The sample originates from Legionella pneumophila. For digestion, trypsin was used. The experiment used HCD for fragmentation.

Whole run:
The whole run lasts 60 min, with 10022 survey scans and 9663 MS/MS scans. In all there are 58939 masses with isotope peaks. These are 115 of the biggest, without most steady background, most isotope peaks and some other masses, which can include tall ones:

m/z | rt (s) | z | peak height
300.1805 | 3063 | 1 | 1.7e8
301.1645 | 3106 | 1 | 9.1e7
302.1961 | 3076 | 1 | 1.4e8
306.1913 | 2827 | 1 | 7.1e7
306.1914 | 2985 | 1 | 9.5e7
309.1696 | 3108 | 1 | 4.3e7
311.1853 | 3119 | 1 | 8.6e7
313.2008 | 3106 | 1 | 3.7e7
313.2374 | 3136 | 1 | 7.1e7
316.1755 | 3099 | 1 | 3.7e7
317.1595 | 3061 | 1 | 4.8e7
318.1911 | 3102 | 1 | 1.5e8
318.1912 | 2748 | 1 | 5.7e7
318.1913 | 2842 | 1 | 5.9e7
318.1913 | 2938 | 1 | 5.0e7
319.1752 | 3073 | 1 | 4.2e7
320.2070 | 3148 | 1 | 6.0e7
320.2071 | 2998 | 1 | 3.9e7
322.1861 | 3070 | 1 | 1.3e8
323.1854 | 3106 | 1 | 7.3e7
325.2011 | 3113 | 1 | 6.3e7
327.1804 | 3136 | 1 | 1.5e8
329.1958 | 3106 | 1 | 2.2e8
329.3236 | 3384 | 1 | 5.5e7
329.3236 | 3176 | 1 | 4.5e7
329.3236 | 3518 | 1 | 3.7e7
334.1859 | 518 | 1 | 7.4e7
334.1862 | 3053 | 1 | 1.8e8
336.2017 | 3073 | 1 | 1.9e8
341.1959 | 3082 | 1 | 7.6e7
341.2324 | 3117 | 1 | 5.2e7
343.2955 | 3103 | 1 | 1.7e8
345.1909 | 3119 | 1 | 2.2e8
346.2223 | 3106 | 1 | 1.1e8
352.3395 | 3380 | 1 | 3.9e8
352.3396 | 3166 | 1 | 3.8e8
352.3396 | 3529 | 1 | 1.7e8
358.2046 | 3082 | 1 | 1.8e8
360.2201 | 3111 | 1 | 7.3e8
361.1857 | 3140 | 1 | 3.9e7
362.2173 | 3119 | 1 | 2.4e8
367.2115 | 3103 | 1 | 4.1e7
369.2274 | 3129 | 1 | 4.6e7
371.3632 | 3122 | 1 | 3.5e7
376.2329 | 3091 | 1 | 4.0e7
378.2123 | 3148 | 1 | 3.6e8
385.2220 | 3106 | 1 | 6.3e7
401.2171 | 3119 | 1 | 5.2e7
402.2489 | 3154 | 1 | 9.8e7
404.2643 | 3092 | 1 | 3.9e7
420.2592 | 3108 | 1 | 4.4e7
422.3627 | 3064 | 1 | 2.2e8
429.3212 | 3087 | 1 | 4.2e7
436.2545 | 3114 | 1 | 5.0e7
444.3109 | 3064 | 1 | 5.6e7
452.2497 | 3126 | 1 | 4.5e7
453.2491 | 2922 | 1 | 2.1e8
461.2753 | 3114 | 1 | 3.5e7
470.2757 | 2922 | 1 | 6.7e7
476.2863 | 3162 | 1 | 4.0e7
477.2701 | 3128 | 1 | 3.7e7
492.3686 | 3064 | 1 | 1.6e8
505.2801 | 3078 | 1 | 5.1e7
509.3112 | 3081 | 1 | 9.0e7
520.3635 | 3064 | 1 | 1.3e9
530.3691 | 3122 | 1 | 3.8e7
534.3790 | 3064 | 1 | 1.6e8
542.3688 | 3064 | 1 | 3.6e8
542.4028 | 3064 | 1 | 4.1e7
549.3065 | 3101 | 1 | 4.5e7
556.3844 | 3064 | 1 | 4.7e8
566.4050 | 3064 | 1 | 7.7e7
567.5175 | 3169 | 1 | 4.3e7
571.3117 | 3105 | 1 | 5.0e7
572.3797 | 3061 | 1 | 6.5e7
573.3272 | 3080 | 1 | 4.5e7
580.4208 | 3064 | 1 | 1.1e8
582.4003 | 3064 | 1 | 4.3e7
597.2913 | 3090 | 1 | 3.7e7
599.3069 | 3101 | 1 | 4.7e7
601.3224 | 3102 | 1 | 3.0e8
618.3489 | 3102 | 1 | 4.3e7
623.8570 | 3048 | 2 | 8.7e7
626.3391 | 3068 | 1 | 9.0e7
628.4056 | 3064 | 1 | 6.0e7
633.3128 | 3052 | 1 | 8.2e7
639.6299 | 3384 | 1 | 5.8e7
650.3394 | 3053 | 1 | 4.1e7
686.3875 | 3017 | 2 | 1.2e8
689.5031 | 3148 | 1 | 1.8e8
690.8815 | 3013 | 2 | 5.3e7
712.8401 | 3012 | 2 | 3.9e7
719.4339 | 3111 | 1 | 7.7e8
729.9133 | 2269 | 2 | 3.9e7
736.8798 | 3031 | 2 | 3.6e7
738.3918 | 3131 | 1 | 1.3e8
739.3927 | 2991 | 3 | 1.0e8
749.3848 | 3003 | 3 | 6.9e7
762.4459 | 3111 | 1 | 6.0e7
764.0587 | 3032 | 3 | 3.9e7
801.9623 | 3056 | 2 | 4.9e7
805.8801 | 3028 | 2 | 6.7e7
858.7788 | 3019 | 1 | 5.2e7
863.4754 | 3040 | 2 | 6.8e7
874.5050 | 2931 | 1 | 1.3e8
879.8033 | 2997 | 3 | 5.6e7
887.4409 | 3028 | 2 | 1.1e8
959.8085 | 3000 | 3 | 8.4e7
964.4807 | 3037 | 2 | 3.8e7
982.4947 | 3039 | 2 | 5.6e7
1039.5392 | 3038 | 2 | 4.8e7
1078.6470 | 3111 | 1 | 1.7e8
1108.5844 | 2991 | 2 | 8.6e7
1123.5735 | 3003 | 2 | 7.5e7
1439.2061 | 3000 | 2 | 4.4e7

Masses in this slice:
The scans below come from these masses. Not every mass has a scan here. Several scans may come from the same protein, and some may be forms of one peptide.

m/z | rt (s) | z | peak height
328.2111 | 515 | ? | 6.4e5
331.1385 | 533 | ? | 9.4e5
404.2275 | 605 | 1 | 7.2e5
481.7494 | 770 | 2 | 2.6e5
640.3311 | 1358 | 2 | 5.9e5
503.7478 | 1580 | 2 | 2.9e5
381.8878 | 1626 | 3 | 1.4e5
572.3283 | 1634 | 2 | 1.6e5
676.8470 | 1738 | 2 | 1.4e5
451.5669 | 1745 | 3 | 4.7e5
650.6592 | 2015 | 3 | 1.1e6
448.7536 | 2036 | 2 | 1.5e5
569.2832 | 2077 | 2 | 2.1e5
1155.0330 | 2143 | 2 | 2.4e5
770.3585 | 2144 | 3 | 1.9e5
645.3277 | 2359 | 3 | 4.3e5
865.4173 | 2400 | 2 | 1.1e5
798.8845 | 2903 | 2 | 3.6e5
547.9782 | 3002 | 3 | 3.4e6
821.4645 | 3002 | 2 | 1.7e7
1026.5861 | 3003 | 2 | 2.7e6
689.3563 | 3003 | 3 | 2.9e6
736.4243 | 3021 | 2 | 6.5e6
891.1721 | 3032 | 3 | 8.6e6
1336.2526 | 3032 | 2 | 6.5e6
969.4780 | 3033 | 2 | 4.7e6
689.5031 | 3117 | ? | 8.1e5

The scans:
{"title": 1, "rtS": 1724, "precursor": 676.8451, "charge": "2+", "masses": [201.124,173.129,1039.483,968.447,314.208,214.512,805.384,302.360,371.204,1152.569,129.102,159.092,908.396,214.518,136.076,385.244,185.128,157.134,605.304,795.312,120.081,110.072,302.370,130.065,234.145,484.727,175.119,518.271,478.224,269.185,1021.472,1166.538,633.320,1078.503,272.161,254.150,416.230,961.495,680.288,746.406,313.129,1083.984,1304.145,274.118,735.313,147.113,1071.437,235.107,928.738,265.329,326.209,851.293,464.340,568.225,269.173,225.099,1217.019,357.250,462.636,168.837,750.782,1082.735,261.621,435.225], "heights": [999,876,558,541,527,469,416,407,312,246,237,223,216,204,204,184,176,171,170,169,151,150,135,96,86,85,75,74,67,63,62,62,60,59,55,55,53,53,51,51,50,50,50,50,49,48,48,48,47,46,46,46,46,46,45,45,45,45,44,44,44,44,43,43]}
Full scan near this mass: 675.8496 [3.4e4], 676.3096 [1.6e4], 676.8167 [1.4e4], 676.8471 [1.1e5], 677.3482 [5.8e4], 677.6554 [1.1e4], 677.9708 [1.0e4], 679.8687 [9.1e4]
Explained peaks: y1 147.113, y2 234.145, y3 371.204, y4 518.271, y5 605.304, y7 805.384, y8 968.447, y8 2+ 484.727, y9 1039.483, y10 1152.569, b2 201.124, b3 314.208, b4 385.244, y1-H2O 129.102, y9-H2O 1021.472, a2 173.129, a4 357.250, int LA-CO 157.134, int LA 185.128, int HS 225.099, int AY 235.107, immonium H 110.072, immonium F 120.081, immonium Y 136.076
Rank 1: SLLAYEASFHSK
Estimated confidence: confident

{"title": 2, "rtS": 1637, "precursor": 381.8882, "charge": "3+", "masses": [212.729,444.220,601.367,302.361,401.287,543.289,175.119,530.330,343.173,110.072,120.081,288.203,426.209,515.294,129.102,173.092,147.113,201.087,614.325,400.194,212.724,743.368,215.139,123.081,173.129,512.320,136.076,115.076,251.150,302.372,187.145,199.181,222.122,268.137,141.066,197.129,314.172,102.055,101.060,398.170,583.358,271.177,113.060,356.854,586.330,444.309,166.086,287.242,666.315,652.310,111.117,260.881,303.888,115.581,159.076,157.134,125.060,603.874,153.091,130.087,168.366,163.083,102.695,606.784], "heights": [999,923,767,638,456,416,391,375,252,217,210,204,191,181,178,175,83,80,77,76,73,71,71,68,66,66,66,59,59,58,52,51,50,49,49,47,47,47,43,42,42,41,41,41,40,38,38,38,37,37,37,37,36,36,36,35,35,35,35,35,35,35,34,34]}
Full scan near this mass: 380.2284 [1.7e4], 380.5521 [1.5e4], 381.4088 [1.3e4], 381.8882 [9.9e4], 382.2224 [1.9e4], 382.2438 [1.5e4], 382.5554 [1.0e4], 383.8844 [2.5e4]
Explained peaks: y1 175.119, y2 288.203, y3 401.287, y4 530.330, y5 601.367, b3 343.173, b4 444.220, b5 543.289, b6 614.325, b7 743.368, y2-NH3 271.177, y4-H2O 512.320, y5-H2O 583.358, b3-H2O 2+ 163.083, b4-H2O 426.209, a5 515.294, a6 586.330, int AE-CO 173.092, int AE 201.087, int AEI 314.172, immonium E 102.055
Rank 1: RADTVAEILR
Estimated confidence: confident

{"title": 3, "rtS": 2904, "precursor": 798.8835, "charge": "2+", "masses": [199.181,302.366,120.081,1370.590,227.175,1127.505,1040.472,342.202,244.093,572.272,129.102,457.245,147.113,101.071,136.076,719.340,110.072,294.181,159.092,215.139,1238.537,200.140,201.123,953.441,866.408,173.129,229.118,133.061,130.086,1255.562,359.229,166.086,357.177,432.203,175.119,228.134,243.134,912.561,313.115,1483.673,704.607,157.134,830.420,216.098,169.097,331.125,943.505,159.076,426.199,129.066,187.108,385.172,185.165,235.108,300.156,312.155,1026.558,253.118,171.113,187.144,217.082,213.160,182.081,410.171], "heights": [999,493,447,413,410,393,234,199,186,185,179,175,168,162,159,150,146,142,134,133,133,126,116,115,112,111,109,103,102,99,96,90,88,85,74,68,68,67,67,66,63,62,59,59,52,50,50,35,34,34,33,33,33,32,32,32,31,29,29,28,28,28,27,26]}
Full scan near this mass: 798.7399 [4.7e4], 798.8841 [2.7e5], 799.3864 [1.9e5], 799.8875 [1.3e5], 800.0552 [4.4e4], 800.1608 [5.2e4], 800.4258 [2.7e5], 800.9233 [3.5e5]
Explained peaks: y1 147.113, y2 294.181, y3 457.245, y4 572.272, y5 719.340, y6 866.408, y7 953.441, y8 1040.472, y9 1127.505, y10 1255.562, y11 1370.590, y12 1483.673, b2 227.175, b3 342.202, y1-H2O 129.102, y1-NH3 130.086, y10-NH3 1238.537, a2 199.181, int LD-CO 201.123, int QS 216.098, int LD 229.118, int SF 235.108, int DQ 244.093, int DQS-H2O 313.115, int DQS 331.125, int LDQ 357.177, int FFD 410.171, immonium Q 101.071, immonium F 120.081, immonium Y 136.076
Rank 1: ILDQSSSFFDYFK
Estimated confidence: confident

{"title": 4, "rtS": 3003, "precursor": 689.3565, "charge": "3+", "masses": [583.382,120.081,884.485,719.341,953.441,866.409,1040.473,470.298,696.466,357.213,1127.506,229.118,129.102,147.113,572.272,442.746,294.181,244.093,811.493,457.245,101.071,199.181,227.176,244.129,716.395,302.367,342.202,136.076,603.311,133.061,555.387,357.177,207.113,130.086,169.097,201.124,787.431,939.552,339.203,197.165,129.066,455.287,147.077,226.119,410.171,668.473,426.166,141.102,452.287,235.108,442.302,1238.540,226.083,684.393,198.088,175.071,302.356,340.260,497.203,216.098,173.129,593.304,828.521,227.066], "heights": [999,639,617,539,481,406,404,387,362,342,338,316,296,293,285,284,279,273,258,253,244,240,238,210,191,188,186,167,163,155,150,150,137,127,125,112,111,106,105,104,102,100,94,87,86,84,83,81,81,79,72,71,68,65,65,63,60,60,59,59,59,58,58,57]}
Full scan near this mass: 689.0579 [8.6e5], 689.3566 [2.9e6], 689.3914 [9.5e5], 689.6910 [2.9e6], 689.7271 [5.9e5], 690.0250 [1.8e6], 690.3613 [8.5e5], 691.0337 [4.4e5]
Against scan 3, the neutral mass is about 469.30 Da heavier. Shared peaks include scan 3's y2, y3, y4, y5, y6, y7, y8 and y9. Shifted by that mass: scan 3's b2 to 696.466 (b6 here), b3 to 811.493 (b7 here).
Explained peaks: y1 147.113, y2 294.181, y3 457.245, y4 572.272, y5 719.341, y6 866.409, y7 953.441, y8 1040.473, y9 1127.506, b2 244.129, b3 357.213, b4 470.298, b5 583.382, b6 696.466, b7 811.493, b8 939.552, y1-H2O 129.102, y1-NH3 130.086, y10-NH3 1238.540, b2-H2O 226.119, b3-H2O 339.203, b4-H2O 452.287, a4 442.302, a5 555.387, a6 668.473, int SS-CO 147.077, int SS 175.071, int QS-H2O 198.088, int DI-CO 201.124, int SF-CO 207.113, int QS 216.098, int DI 229.118, int SF 235.108, int DQ 244.093, int ILI 340.260, int DIL 342.202, int LDQ 357.177, int FFD 410.171, int FDY 426.166, int DILI 455.287, int SFFD 497.203, immonium Q 101.071, immonium F 120.081, immonium Y 136.076
Rank 1: KDILILDQSSSFFDYFK
Estimated confidence: confident
Likely co-fragmented peptide: LIQIQSLIDGVPALGQDGVK (3+), giving b2 227.176, y6 603.311, y7 716.395, y8 787.431, y9 884.485

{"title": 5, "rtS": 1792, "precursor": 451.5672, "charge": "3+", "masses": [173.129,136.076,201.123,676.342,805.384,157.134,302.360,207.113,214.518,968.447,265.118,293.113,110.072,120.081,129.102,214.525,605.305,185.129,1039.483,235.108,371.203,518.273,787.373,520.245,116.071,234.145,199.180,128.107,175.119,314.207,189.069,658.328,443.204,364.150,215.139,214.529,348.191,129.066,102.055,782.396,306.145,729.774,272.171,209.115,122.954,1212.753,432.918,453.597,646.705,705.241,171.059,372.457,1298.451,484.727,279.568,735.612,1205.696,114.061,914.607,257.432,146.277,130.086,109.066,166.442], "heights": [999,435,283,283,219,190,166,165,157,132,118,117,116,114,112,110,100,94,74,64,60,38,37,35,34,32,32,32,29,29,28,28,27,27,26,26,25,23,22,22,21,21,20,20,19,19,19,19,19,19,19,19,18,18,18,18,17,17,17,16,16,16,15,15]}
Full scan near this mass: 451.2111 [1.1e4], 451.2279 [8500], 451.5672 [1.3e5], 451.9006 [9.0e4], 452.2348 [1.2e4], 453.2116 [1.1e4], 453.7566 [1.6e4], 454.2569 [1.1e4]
Same neutral mass as scan 1, at another charge. Recurring here: scan 1's y2, y3, y4, y5, y7, y8, y8 2+ and y9.
Explained peaks: y2 234.145, y3 371.203, y4 518.273, y5 605.305, y6 676.342, y7 805.384, y8 968.447, y8 2+ 484.727, y9 1039.483, y9 2+ 520.245, b2 201.123, b3 314.207, y1-H2O 129.102, y1-NH3 130.086, y6-H2O 658.328, y7-H2O 787.373, a2 173.129, int LA-CO 157.134, int LA 185.129, int AY-CO 207.113, int AY 235.108, int YE-CO 265.118, int YE 293.113, int ASF 306.145, int LAY 348.191, int AYE 364.150, int ASFH 443.204, immonium E 102.055, immonium H 110.072, immonium F 120.081, immonium Y 136.076
Rank 1: SLLAYEASFHSK
Estimated confidence: confident

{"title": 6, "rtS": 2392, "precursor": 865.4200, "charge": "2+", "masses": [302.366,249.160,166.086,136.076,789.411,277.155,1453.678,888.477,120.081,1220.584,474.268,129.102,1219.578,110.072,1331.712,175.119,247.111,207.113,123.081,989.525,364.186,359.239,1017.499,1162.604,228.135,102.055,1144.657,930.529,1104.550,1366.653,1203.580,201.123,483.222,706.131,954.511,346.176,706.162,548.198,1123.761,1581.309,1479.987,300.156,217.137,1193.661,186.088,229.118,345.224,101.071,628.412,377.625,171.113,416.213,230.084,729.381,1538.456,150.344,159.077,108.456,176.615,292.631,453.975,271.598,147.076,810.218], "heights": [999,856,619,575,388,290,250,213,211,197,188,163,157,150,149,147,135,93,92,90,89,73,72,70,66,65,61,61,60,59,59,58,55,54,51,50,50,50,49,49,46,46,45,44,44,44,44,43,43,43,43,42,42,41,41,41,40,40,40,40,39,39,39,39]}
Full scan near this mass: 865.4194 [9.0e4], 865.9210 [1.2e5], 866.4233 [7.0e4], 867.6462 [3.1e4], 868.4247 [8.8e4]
Explained peaks: y1 175.119, y3 359.239, y4 474.268, y7 789.411, y8 888.477, y9 989.525, y10 1104.550, y11 1219.578, y12 1366.653, y13 1453.678, b2 277.155, b3 364.186, b3-H2O 346.176, a2 249.160, int IS 201.123, int DI 229.118, int DIA 300.156, immonium F 120.081, immonium Y 136.076, y11 isotope 1220.584
Rank 1: YISFDDTVTVDDIAR
Estimated confidence: confident

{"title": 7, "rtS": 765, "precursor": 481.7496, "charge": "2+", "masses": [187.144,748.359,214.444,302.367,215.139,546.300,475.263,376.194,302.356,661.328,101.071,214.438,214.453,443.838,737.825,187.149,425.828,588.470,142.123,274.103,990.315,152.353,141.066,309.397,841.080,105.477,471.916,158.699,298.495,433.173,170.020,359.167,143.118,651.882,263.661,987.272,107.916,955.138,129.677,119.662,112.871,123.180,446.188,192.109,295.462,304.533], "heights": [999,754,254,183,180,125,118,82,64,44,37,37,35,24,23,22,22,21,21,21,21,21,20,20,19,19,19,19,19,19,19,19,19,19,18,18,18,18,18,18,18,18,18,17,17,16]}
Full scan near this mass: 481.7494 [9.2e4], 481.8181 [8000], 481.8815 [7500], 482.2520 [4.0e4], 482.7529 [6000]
Explained peaks: y4 376.194, y5 475.263, y6 546.300, y7 661.328, y8 748.359, b2 215.139, y4-NH3 359.167, a2 187.144, int SDA 274.103
Rank 1: TISDAVSGGR
Estimated confidence: confident

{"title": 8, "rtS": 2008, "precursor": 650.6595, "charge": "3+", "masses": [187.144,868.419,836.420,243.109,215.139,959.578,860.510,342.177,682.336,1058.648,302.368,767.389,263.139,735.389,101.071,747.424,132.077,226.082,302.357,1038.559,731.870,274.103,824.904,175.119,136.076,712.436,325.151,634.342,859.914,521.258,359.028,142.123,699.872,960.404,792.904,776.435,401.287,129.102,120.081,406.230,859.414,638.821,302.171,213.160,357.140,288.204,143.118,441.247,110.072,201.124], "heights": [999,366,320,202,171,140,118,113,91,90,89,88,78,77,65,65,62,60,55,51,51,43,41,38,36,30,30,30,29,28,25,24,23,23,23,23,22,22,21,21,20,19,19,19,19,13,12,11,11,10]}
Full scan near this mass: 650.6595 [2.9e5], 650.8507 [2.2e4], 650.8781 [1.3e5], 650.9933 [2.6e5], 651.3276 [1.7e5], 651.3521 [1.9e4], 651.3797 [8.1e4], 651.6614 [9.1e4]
Explained peaks: y1 175.119, y2 288.204, y3 401.287, y6 776.435, y11 2+ 638.821, y12 2+ 682.336, y13 2+ 731.870, y14 2+ 767.389, y15 2+ 824.904, y16 2+ 868.419, b2 215.139, b3 302.171, y6-CH4SO 712.436, y13-CH4SO 2+ 699.872, y14-CH4SO 2+ 735.389, y15-CH4SO 2+ 792.904, y16-CH4SO 2+ 836.420, y16-H2O 2+ 859.414, b11-H2O 2+ 521.258, a2 187.144, int IS 201.124, int SDA 274.103, y16-H2O 2+ isotope 859.914
Rank 1: TISDAVSGGRDDVM(ox)EILR
Estimated confidence: confident
Likely co-fragmented peptide: NQVVIIIDTTGK (2+), giving b2 243.109, b3 342.177, y4 406.230, b4 441.247, y6 634.342, y7 747.424, y8 860.510, y9 959.578, y10 1058.648

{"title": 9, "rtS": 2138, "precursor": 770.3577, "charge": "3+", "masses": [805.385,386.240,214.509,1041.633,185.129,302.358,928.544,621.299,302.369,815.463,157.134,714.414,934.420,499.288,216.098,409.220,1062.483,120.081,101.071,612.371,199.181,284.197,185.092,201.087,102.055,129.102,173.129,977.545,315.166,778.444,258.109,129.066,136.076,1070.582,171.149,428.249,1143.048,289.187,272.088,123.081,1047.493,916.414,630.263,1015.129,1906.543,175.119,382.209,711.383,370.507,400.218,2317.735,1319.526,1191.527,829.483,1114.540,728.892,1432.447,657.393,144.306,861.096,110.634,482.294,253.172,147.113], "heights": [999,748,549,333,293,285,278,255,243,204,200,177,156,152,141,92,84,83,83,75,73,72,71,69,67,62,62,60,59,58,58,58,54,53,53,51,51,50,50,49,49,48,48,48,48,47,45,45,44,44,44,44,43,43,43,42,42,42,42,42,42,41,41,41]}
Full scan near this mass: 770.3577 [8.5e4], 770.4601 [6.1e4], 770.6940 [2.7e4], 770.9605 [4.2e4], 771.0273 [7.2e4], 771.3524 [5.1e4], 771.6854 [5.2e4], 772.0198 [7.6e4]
Explained peaks: y1 175.119, y3 409.220, y5 621.299, y7 805.385, y10 1062.483, y11 1191.527, b2 185.129, b3 284.197, b9 934.420, b10 1047.493, b9-H2O 916.414, a2 157.134, int AEG 258.109, immonium E 102.055, immonium F 120.081, immonium Y 136.076
Rank 1: ALVAYDEDGLAEGAEPSPDSFR
Estimated confidence: probable
Likely co-fragmented peptide: ALSQVILTGSAIPAAK (2+), giving y1 147.113, y3 289.187, y4 386.240, b4 400.218, b5 499.288, b6 612.371, y7 657.393, y8 714.414, y9 815.463, y10 928.544, y11 1041.633

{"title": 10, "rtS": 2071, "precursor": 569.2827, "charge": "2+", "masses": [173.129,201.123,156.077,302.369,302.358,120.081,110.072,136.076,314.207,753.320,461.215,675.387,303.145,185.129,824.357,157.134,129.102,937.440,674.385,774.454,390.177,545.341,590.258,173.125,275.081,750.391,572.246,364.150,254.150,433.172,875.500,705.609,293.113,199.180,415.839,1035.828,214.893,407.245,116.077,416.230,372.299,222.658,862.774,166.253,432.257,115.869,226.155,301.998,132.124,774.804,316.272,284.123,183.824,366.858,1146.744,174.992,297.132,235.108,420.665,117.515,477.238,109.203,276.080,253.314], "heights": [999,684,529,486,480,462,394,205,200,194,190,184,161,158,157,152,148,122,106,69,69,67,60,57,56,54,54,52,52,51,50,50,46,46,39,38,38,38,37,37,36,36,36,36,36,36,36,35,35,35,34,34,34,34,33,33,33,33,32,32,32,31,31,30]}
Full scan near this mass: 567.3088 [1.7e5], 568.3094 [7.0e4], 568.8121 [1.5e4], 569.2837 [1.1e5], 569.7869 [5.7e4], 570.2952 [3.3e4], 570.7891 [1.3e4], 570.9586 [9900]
Compared with scan 1, the neutral mass is about 215.12 Da lighter. Shared peaks include that scan's b2 and b3. Moved by the same mass: that scan's y3 to 156.077 (y1 here), y4 to 303.145 (y2 here), y5 to 390.177 (y3 here), y7 to 590.258 (y5 here), y8 to 753.320 (y6 here).
Explained peaks: y1 156.077, y2 303.145, y3 390.177, y4 461.215, y5 590.258, y6 753.320, y7 824.357, y8 937.440, b2 201.123, b3 314.207, y5-H2O 572.246, a2 173.129, int LA-CO 157.134, int LA 185.129, int AY 235.108, int YE 293.113, int AYE 364.150, immonium H 110.072, immonium F 120.081, immonium Y 136.076
Rank 1: SLLAYEASFH
Estimated confidence: confident

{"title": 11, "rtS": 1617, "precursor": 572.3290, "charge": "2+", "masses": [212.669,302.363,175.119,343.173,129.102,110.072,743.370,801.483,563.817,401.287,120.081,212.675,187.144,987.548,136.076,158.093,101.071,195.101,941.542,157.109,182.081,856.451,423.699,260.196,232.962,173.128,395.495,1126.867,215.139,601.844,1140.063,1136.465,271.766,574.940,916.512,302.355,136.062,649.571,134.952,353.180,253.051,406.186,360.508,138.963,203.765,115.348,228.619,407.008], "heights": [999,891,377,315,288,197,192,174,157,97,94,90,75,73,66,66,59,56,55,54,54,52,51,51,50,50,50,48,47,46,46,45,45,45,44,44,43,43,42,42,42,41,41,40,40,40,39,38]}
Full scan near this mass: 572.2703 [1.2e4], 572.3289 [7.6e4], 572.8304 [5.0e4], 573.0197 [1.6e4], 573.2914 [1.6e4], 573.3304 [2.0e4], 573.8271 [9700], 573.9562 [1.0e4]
The same neutral mass as scan 2, in a different charge state and at about the same time. Recurring here: that scan's b3, b7, y1 and y3.
Explained peaks: y1 175.119, y3 401.287, y7 801.483, y8 916.512, y9 987.548, b3 343.173, b7 743.370, b8 856.451, y1-H2O 157.109, y1-NH3 158.093, precursor-NH3 2+ 563.817
Rank 1: RADTVAEILR
Estimated confidence: confident

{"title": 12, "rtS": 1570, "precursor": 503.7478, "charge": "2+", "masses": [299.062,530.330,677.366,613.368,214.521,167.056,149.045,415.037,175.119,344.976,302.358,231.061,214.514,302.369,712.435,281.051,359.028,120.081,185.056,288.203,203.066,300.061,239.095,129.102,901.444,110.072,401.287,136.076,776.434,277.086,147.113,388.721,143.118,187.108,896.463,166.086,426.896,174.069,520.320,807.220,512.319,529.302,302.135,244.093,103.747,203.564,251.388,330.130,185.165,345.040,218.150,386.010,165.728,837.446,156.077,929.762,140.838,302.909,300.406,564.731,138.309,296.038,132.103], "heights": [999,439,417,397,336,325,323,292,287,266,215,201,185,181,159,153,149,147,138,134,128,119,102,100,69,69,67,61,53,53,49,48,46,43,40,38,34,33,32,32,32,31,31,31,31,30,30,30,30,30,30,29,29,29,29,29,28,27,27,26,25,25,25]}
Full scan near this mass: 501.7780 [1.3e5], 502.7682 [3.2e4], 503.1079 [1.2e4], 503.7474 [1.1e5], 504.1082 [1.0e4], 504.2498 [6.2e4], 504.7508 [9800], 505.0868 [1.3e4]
Relative to scan 8, this peptide measures about 943.48 Da lighter. Shared peaks include scan 8's y1, y2, y3 and y6.
Explained peaks: y1 175.119, y2 288.203, y3 401.287, y4 530.330, y5 677.366, y6 776.434, y6 2+ 388.721, b2 231.061, b3 330.130, y4-H2O 512.319, y5-CH4SO 613.368, y6-CH4SO 712.435, a2 203.066, a3 302.135
Rank 1: DDVM(ox)EILR
Estimated confidence: confident

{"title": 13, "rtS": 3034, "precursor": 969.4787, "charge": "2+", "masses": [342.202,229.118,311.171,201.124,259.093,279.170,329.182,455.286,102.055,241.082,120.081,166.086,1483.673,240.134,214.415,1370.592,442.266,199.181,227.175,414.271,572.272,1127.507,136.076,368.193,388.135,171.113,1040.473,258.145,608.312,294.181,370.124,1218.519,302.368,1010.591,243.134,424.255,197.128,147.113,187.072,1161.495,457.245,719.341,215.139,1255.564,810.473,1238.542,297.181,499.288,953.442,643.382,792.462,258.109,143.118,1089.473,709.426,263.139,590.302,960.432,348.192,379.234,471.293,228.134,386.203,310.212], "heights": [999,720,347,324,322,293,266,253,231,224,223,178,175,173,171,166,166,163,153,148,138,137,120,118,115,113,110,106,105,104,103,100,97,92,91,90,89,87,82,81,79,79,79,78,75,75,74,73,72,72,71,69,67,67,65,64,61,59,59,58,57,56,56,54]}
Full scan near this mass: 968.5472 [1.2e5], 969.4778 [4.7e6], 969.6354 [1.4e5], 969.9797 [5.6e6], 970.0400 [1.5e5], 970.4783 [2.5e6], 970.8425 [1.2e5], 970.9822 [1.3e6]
Against scan 4, this peptide measures about 128.10 Da lighter. Recurring here: scan 4's y1, y2, y3, y4, y5, y7, y8 and y9. Moved by the same mass: scan 4's b4 to 342.202 (b3 here), b5 to 455.286 (b4 here).
Explained peaks: y1 147.113, y2 294.181, y3 457.245, y4 572.272, y5 719.341, y7 953.442, y8 1040.473, y9 1127.507, y10 1255.564, y11 1370.592, y12 1483.673, b2 229.118, b3 342.202, b4 455.286, y10-NH3 1238.542, a2 201.124, int IL-CO 199.181, int IL 227.175, immonium F 120.081, immonium Y 136.076
Rank 1: DILILDQSSSFFDYFK
Estimated confidence: confident

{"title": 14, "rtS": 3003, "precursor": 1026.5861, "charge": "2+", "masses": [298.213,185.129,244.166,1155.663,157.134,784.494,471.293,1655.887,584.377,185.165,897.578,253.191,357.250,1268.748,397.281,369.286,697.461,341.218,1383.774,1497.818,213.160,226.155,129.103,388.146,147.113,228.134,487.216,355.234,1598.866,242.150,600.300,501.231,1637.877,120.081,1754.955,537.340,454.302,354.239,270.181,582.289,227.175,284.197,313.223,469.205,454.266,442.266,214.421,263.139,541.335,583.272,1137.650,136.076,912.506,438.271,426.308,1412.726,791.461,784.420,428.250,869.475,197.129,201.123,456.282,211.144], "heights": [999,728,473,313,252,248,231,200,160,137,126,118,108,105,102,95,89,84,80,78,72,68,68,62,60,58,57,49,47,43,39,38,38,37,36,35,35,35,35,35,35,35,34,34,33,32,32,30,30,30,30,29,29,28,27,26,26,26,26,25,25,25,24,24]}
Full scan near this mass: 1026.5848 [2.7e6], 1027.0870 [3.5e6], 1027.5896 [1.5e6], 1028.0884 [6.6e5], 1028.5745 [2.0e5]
Explained peaks: y1 147.113, y2 244.166, y3 357.250, y4 471.293, y5 584.377, y6 697.461, y7 784.494, y8 897.578, y10 1155.663, y11 1268.748, y12 1383.774, y13 1497.818, y14 1598.866, y15 1655.887, y16 1754.955, b2 185.129, b3 298.213, b4 397.281, b5 454.302, b8 784.420, y1-H2O 129.103, y2-H2O 226.155, y4-NH3 454.266, y10-H2O 1137.650, y15-H2O 1637.877, y16-NH3 2+ 869.475, b6-H2O 537.340, a2 157.134, a4 369.286, a5 426.308, int LV-CO 185.165, int LS 201.123, int LP 211.144, int LV 213.160, int IL 227.175, int IN 228.134, int LVG 270.181, int LIN 341.218, int GTND 388.146, int SLIN 428.250, int INLP 438.271
Rank 1: AILVGTNDIEELSLINLPK
Estimated confidence: confident

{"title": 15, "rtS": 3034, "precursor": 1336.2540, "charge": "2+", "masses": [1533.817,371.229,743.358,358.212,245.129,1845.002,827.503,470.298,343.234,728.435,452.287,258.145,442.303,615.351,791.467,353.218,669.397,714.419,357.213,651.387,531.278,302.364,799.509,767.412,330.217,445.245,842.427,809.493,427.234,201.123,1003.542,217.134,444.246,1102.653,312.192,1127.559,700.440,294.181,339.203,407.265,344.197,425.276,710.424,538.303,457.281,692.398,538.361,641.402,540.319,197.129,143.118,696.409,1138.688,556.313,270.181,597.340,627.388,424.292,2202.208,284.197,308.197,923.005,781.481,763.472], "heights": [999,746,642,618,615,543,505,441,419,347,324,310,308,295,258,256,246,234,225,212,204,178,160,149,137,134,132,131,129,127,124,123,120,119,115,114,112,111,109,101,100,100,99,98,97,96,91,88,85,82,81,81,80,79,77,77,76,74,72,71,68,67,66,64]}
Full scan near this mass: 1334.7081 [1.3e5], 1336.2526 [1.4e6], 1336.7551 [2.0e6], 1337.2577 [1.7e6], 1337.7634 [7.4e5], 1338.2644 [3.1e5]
Explained peaks: y4 444.246, y5 531.278, y7 743.358, y8 842.427, y11 1127.559, y15 1533.817, y15 2+ 767.412, y18 1845.002, y18 2+ 923.005, y21 2202.208, b2 201.123, b3 258.145, b4 371.229, b5 470.298, b7 714.419, b8 827.503, b11 1138.688, b4-H2O 353.218, b5-H2O 452.287, b7-H2O 696.409, b8-H2O 809.493, a4 343.234, a5 442.303, a8 799.509, int VP 197.129, int PF-CO 217.134, int PF 245.129, int GIV 270.181, int LGI 284.197, int IPT-H2O 294.181, int IPP 308.197, int IPT 312.192, int VPF 344.197, int PFI 358.212, int PPIV 407.265, int IPTI 425.276, int IVPF 457.281, int PFIPT 556.313, int PFIPTI 669.397
Rank 1: SLGIVPFIPTIPPIVGEVVPDSPAEK
Estimated confidence: probable

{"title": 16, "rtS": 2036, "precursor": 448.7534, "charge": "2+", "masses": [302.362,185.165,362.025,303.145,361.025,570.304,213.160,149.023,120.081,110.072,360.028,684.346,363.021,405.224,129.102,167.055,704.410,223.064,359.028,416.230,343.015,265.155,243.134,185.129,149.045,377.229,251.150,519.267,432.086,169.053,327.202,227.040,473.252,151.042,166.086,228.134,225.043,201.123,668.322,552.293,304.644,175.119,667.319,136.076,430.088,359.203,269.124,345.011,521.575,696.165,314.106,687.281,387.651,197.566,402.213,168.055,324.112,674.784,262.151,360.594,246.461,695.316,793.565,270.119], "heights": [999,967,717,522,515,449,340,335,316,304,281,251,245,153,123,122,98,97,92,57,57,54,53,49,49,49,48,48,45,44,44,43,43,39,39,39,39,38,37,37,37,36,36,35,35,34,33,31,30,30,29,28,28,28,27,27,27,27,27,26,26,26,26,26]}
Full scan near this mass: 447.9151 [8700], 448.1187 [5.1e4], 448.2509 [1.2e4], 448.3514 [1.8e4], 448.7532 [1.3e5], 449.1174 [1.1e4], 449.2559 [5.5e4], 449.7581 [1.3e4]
Explained peaks: y1 166.086, y2 303.145, y3 416.230, y4 473.252, y5 570.304, y6 684.346, b2 213.160, b3 327.202, y6-NH3 667.319, a2 185.165, int NPG 269.124, int PGLH 405.224, immonium H 110.072, immonium F 120.081
Rank 1: VLNPGLHF
Estimated confidence: confident

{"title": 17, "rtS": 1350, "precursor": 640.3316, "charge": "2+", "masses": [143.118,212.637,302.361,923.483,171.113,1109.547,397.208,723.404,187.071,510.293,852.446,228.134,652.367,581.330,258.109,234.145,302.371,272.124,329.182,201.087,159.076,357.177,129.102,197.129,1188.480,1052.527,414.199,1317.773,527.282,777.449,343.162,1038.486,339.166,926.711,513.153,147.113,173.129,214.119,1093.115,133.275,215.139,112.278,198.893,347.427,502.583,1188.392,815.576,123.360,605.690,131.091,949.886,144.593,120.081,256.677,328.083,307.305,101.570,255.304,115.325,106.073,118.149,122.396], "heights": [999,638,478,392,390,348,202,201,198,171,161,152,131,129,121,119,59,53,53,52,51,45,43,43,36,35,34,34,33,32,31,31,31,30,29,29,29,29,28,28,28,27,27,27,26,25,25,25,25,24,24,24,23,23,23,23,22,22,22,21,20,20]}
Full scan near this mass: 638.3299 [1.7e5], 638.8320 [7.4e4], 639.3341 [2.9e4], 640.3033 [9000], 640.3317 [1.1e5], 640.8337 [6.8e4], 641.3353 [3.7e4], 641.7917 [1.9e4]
Explained peaks: y1 147.113, y2 234.145, y3 397.208, y4 510.293, y5 581.330, y6 652.367, y7 723.404, y8 852.446, y9 923.483, y10 1052.527, y11 1109.547, b2 171.113, b3 228.134, b4 357.177, y1-H2O 129.102, b4-H2O 339.166, a2 143.118, a4 329.182, int GE-CO 159.076, int GE 187.071, int EA 201.087, int AAA 214.119, int GEA 258.109, int AEA 272.124, int AEAA 343.162
Rank 1: AVGEAEAAAIYSK
Estimated confidence: confident

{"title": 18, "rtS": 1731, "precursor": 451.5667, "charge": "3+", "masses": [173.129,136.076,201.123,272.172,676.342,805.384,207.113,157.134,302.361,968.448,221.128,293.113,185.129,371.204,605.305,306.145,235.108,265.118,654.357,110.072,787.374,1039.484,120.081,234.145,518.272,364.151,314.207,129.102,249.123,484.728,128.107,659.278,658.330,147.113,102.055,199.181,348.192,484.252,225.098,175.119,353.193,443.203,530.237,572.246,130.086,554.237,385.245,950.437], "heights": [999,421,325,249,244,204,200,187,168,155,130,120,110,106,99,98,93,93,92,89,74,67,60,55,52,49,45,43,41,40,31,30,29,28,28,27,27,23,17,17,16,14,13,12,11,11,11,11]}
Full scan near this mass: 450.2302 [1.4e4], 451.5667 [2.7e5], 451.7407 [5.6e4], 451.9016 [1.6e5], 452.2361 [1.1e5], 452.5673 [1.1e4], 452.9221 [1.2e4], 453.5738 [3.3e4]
Same precursor as scan 5. Shared peaks include scan 5's y3, y4, y5, y6, y7, y8, y8 2+ and y9.
Explained peaks: y1 147.113, y2 234.145, y3 371.204, y4 518.272, y5 605.305, y6 676.342, y7 805.384, y8 968.448, y8 2+ 484.728, y9 1039.484, b2 201.123, b3 314.207, b4 385.245, y1-H2O 129.102, y1-NH3 130.086, y3-H2O 353.193, y6-H2O 658.330, y7-H2O 787.374, y8-H2O 950.437, a2 173.129, int LA-CO 157.134, int LA 185.129, int AY-CO 207.113, int HS 225.098, int AY 235.108, int YE-CO 265.118, int YE 293.113, int ASF 306.145, int LAY 348.192, int AYE 364.151, int ASFH 443.203, immonium E 102.055, immonium H 110.072, immonium F 120.081, immonium Y 136.076
Rank 1: SLLAYEASFHSK
Estimated confidence: confident

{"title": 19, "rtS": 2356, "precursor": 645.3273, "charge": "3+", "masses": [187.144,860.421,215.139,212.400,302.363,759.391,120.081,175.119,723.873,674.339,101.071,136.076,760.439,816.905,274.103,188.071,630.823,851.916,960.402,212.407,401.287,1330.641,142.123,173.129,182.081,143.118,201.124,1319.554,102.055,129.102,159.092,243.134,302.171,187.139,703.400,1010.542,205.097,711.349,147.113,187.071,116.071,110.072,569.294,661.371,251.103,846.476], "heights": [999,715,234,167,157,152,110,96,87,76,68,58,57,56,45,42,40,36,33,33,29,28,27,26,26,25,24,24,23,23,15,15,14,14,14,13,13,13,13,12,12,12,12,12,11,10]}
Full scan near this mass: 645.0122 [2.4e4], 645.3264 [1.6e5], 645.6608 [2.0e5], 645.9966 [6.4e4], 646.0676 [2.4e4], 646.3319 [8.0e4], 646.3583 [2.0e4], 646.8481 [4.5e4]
Against scan 8, the neutral mass is about 16.00 Da lighter. The peaks in common include that scan's b2, b3, y1 and y3. Shifted by that mass, divided by the ion's charge: that scan's y6 to 760.439, y11 2+ to 630.823, y13 2+ to 723.873, y14 2+ to 759.391, y15 2+ to 816.905.
Explained peaks: y1 175.119, y3 401.287, y5 661.371, y6 760.439, y11 2+ 630.823, y13 2+ 723.873, y14 2+ 759.391, y15 2+ 816.905, y16 2+ 860.421, b2 215.139, b3 302.171, b7 674.339, y12-NH3 1330.641, b6-H2O 569.294, a2 187.144, int IS-CO 173.129, int DA 187.071, int IS 201.124, int EI 243.134, int SDA 274.103, immonium E 102.055
Rank 1: TISDAVSGGRDDVMEILR
Estimated confidence: confident

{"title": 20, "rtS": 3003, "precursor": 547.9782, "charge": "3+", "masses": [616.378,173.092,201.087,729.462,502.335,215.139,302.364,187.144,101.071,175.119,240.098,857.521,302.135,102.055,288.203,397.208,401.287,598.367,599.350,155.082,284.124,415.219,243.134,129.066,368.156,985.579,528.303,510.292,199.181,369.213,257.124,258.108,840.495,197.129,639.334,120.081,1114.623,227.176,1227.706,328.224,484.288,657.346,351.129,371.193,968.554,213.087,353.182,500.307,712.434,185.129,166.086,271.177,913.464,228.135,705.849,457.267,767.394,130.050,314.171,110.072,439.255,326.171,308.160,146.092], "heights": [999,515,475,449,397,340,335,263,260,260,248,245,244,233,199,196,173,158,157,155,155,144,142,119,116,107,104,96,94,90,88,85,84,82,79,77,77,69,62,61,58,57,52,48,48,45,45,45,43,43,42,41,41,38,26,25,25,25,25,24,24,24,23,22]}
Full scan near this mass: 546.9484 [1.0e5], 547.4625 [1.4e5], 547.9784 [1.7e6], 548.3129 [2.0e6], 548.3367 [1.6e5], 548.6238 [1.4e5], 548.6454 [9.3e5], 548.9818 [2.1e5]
Explained peaks: y1 175.119, y2 288.203, y3 401.287, y4 502.335, y5 616.378, y6 729.462, y7 857.521, y8 985.579, y9 1114.623, y10 1227.706, b2 201.087, b3 302.135, b4 415.219, b5 528.303, b6 657.346, b8 913.464, y2-NH3 271.177, y5-H2O 598.367, y5-NH3 599.350, y6-NH3 712.434, y7-NH3 840.495, y8-NH3 968.554, y8-H2O 2+ 484.288, b3-H2O 284.124, b4-H2O 397.208, b5-H2O 510.292, b6-H2O 639.334, b7-H2O 767.394, a2 173.092, a5 500.307, int TL-CO 187.144, int TL-H2O 197.129, int LL-CO 199.181, int TL 215.139, int LL 227.176, int LN 228.135, int EQ-H2O 240.098, int LE 243.134, int QQ 257.124, int EQ 258.108, int TLL 328.224, int LEQ-H2O 353.182, int LEQ 371.193, int ETLL 457.267, immonium Q 101.071, immonium E 102.055
Rank 1: AETLLEQQLNTLLR
Estimated confidence: confident

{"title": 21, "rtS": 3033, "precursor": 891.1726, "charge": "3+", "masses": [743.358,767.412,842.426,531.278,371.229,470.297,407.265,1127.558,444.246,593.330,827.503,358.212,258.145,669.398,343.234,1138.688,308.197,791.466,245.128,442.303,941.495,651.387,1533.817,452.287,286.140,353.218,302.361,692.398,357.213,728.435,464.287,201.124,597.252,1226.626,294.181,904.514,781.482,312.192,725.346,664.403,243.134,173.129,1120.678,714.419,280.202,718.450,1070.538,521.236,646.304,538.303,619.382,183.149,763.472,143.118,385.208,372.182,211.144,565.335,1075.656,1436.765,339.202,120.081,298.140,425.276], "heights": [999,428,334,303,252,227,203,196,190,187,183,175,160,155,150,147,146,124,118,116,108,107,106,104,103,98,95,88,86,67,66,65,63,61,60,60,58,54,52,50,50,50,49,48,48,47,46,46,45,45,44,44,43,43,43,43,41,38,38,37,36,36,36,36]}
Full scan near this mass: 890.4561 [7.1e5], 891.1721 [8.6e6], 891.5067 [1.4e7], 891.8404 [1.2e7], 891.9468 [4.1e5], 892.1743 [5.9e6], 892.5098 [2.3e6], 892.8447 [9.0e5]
The same neutral mass as scan 15, in a different charge state and at about the same time. Shared peaks include that scan's b11, y4, y5, y7, y8, y11, y15 and y15 2+.
Explained peaks: y4 444.246, y5 531.278, y6 646.304, y7 743.358, y7 2+ 372.182, y8 842.426, y9 941.495, y10 1070.538, y11 1127.558, y12 1226.626, y14 1436.765, y15 1533.817, y15 2+ 767.412, b2 201.124, b3 258.145, b4 371.229, b5 470.297, b7 714.419, b8 827.503, b11 1138.688, y7-H2O 725.346, b4-H2O 353.218, b5-H2O 452.287, b11-H2O 1120.678, a2 173.129, a4 343.234, a5 442.303, int IP-CO 183.149, int IP 211.144, int PF 245.128, int VGE 286.140, int IPT-H2O 294.181, int PAE 298.140, int IPP 308.197, int IPT 312.192, int PFI 358.212, int VGEV 385.208, int PPIV 407.265, int IPTI 425.276, int PPIVG 464.287, int PPIVGE 593.330, int PDSPAE 597.252, int PTIPPI 619.382, int PFIPTI 669.398, immonium F 120.081
Rank 1: SLGIVPFIPTIPPIVGEVVPDSPAEK
Estimated confidence: confident

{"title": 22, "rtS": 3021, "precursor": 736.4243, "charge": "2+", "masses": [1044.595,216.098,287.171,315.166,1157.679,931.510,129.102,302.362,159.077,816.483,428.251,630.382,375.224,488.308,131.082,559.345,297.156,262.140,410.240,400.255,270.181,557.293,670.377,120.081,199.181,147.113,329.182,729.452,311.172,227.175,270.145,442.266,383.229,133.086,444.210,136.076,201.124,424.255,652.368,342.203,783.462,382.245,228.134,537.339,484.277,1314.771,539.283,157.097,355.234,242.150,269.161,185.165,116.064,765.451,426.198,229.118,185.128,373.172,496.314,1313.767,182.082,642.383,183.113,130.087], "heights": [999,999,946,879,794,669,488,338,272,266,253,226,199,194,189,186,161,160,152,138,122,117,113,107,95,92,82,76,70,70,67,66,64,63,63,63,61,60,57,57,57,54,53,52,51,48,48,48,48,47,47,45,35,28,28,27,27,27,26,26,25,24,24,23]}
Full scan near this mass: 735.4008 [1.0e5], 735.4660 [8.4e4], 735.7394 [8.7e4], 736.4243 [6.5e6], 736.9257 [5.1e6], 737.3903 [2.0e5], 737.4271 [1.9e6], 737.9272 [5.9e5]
Explained peaks: y1 147.113, y2 262.140, y3 375.224, y4 488.308, y5 559.345, y6 630.382, y7 729.452, y8 816.483, y9 931.510, y10 1044.595, y11 1157.679, y13 1313.767, b2 159.077, b3 216.098, b4 315.166, b5 428.251, y1-H2O 129.102, y1-NH3 130.087, b4-H2O 297.156, b5-H2O 410.240, a2 131.082, a4 287.171, a5 400.255, int GV 157.097, int AL 185.128, int IL-CO 199.181, int LD-CO 201.124, int IL 227.175, int AGV 228.134, int LD 229.118, int VAA 242.150, int GVI 270.181, int SVAA 329.182, int ILD 342.203, int VAAL 355.234, int DSVA 373.172
Rank 1: SAGVILDSVAALLDK
Estimated confidence: confident

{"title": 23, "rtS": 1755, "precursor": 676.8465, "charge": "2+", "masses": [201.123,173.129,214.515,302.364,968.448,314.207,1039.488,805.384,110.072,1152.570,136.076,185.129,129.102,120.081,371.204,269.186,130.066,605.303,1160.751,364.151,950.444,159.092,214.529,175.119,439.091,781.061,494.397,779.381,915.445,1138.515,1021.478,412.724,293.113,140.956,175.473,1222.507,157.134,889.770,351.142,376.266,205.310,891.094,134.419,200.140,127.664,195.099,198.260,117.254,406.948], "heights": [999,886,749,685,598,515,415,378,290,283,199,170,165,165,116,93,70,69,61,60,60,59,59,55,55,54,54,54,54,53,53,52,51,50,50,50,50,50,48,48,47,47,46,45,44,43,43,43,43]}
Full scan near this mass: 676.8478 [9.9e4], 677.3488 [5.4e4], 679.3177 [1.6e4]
The same neutral mass as scan 18, at another charge and at about the same time. The peaks in common include scan 18's b2, b3, y3, y5, y7, y8 and y9.
Explained peaks: y3 371.204, y5 605.303, y7 805.384, y8 968.448, y9 1039.488, y10 1152.570, b2 201.123, b3 314.207, y1-H2O 129.102, y8-H2O 950.444, y9-H2O 1021.478, a2 173.129, int LA-CO 157.134, int LA 185.129, int YE 293.113, int AYE 364.151, immonium H 110.072, immonium F 120.081, immonium Y 136.076
Rank 1: SLLAYEASFHSK
Estimated confidence: confident

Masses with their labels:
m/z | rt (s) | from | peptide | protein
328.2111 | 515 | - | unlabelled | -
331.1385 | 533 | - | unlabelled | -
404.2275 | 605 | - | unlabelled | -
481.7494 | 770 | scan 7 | TISDAVSGGR | hflC
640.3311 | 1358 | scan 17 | AVGEAEAAAIYSK | hflC
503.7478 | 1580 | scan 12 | DDVM(ox)EILR | hflC
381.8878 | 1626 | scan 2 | RADTVAEILR | pal
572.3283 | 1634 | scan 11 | RADTVAEILR | pal
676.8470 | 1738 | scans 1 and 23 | SLLAYEASFHSK | hflC
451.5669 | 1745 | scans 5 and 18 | SLLAYEASFHSK | hflC
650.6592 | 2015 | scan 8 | TISDAVSGGRDDVM(ox)EILR | hflC
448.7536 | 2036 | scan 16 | VLNPGLHF | hflC
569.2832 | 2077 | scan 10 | SLLAYEASFH | hflC
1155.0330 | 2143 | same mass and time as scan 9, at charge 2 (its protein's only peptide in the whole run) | ALVAYDEDGLAEGAEPSPDSFR | rpsI (rests on one peptide)
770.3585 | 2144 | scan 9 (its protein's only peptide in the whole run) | ALVAYDEDGLAEGAEPSPDSFR | rpsI (rests on one peptide)
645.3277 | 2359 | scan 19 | TISDAVSGGRDDVMEILR | hflC
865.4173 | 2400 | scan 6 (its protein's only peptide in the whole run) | YISFDDTVTVDDIAR | plaB (rests on one peptide)
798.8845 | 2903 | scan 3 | ILDQSSSFFDYFK | hflC
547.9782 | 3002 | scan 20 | AETLLEQQLNTLLR | hflC
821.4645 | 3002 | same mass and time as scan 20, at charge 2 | AETLLEQQLNTLLR | hflC
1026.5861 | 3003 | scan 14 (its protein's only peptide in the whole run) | AILVGTNDIEELSLINLPK | mreC (rests on one peptide)
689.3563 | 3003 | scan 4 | KDILILDQSSSFFDYFK | hflC
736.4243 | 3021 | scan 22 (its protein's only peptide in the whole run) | SAGVILDSVAALLDK | Electron transfer flavoprotein subunit beta (A0AAP8XYQ8) (rests on one peptide)
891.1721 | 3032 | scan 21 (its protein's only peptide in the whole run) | SLGIVPFIPTIPPIVGEVVPDSPAEK | rseP (rests on one peptide)
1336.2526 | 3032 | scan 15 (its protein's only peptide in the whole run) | SLGIVPFIPTIPPIVGEVVPDSPAEK | rseP (rests on one peptide)
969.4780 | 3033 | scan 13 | DILILDQSSSFFDYFK | hflC
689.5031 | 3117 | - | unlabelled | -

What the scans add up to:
- Scans 1, 3, 4, 5, 7, 8, 10, 12, 13, 16, 17, 18, 19, 20 and 23: 11 peptides of Protein HflC (hflC, A0A2S6FBK2). These scans cover residues 53-60, 120-133, 140-157, 239-251 and 265-293 of its 306 residues.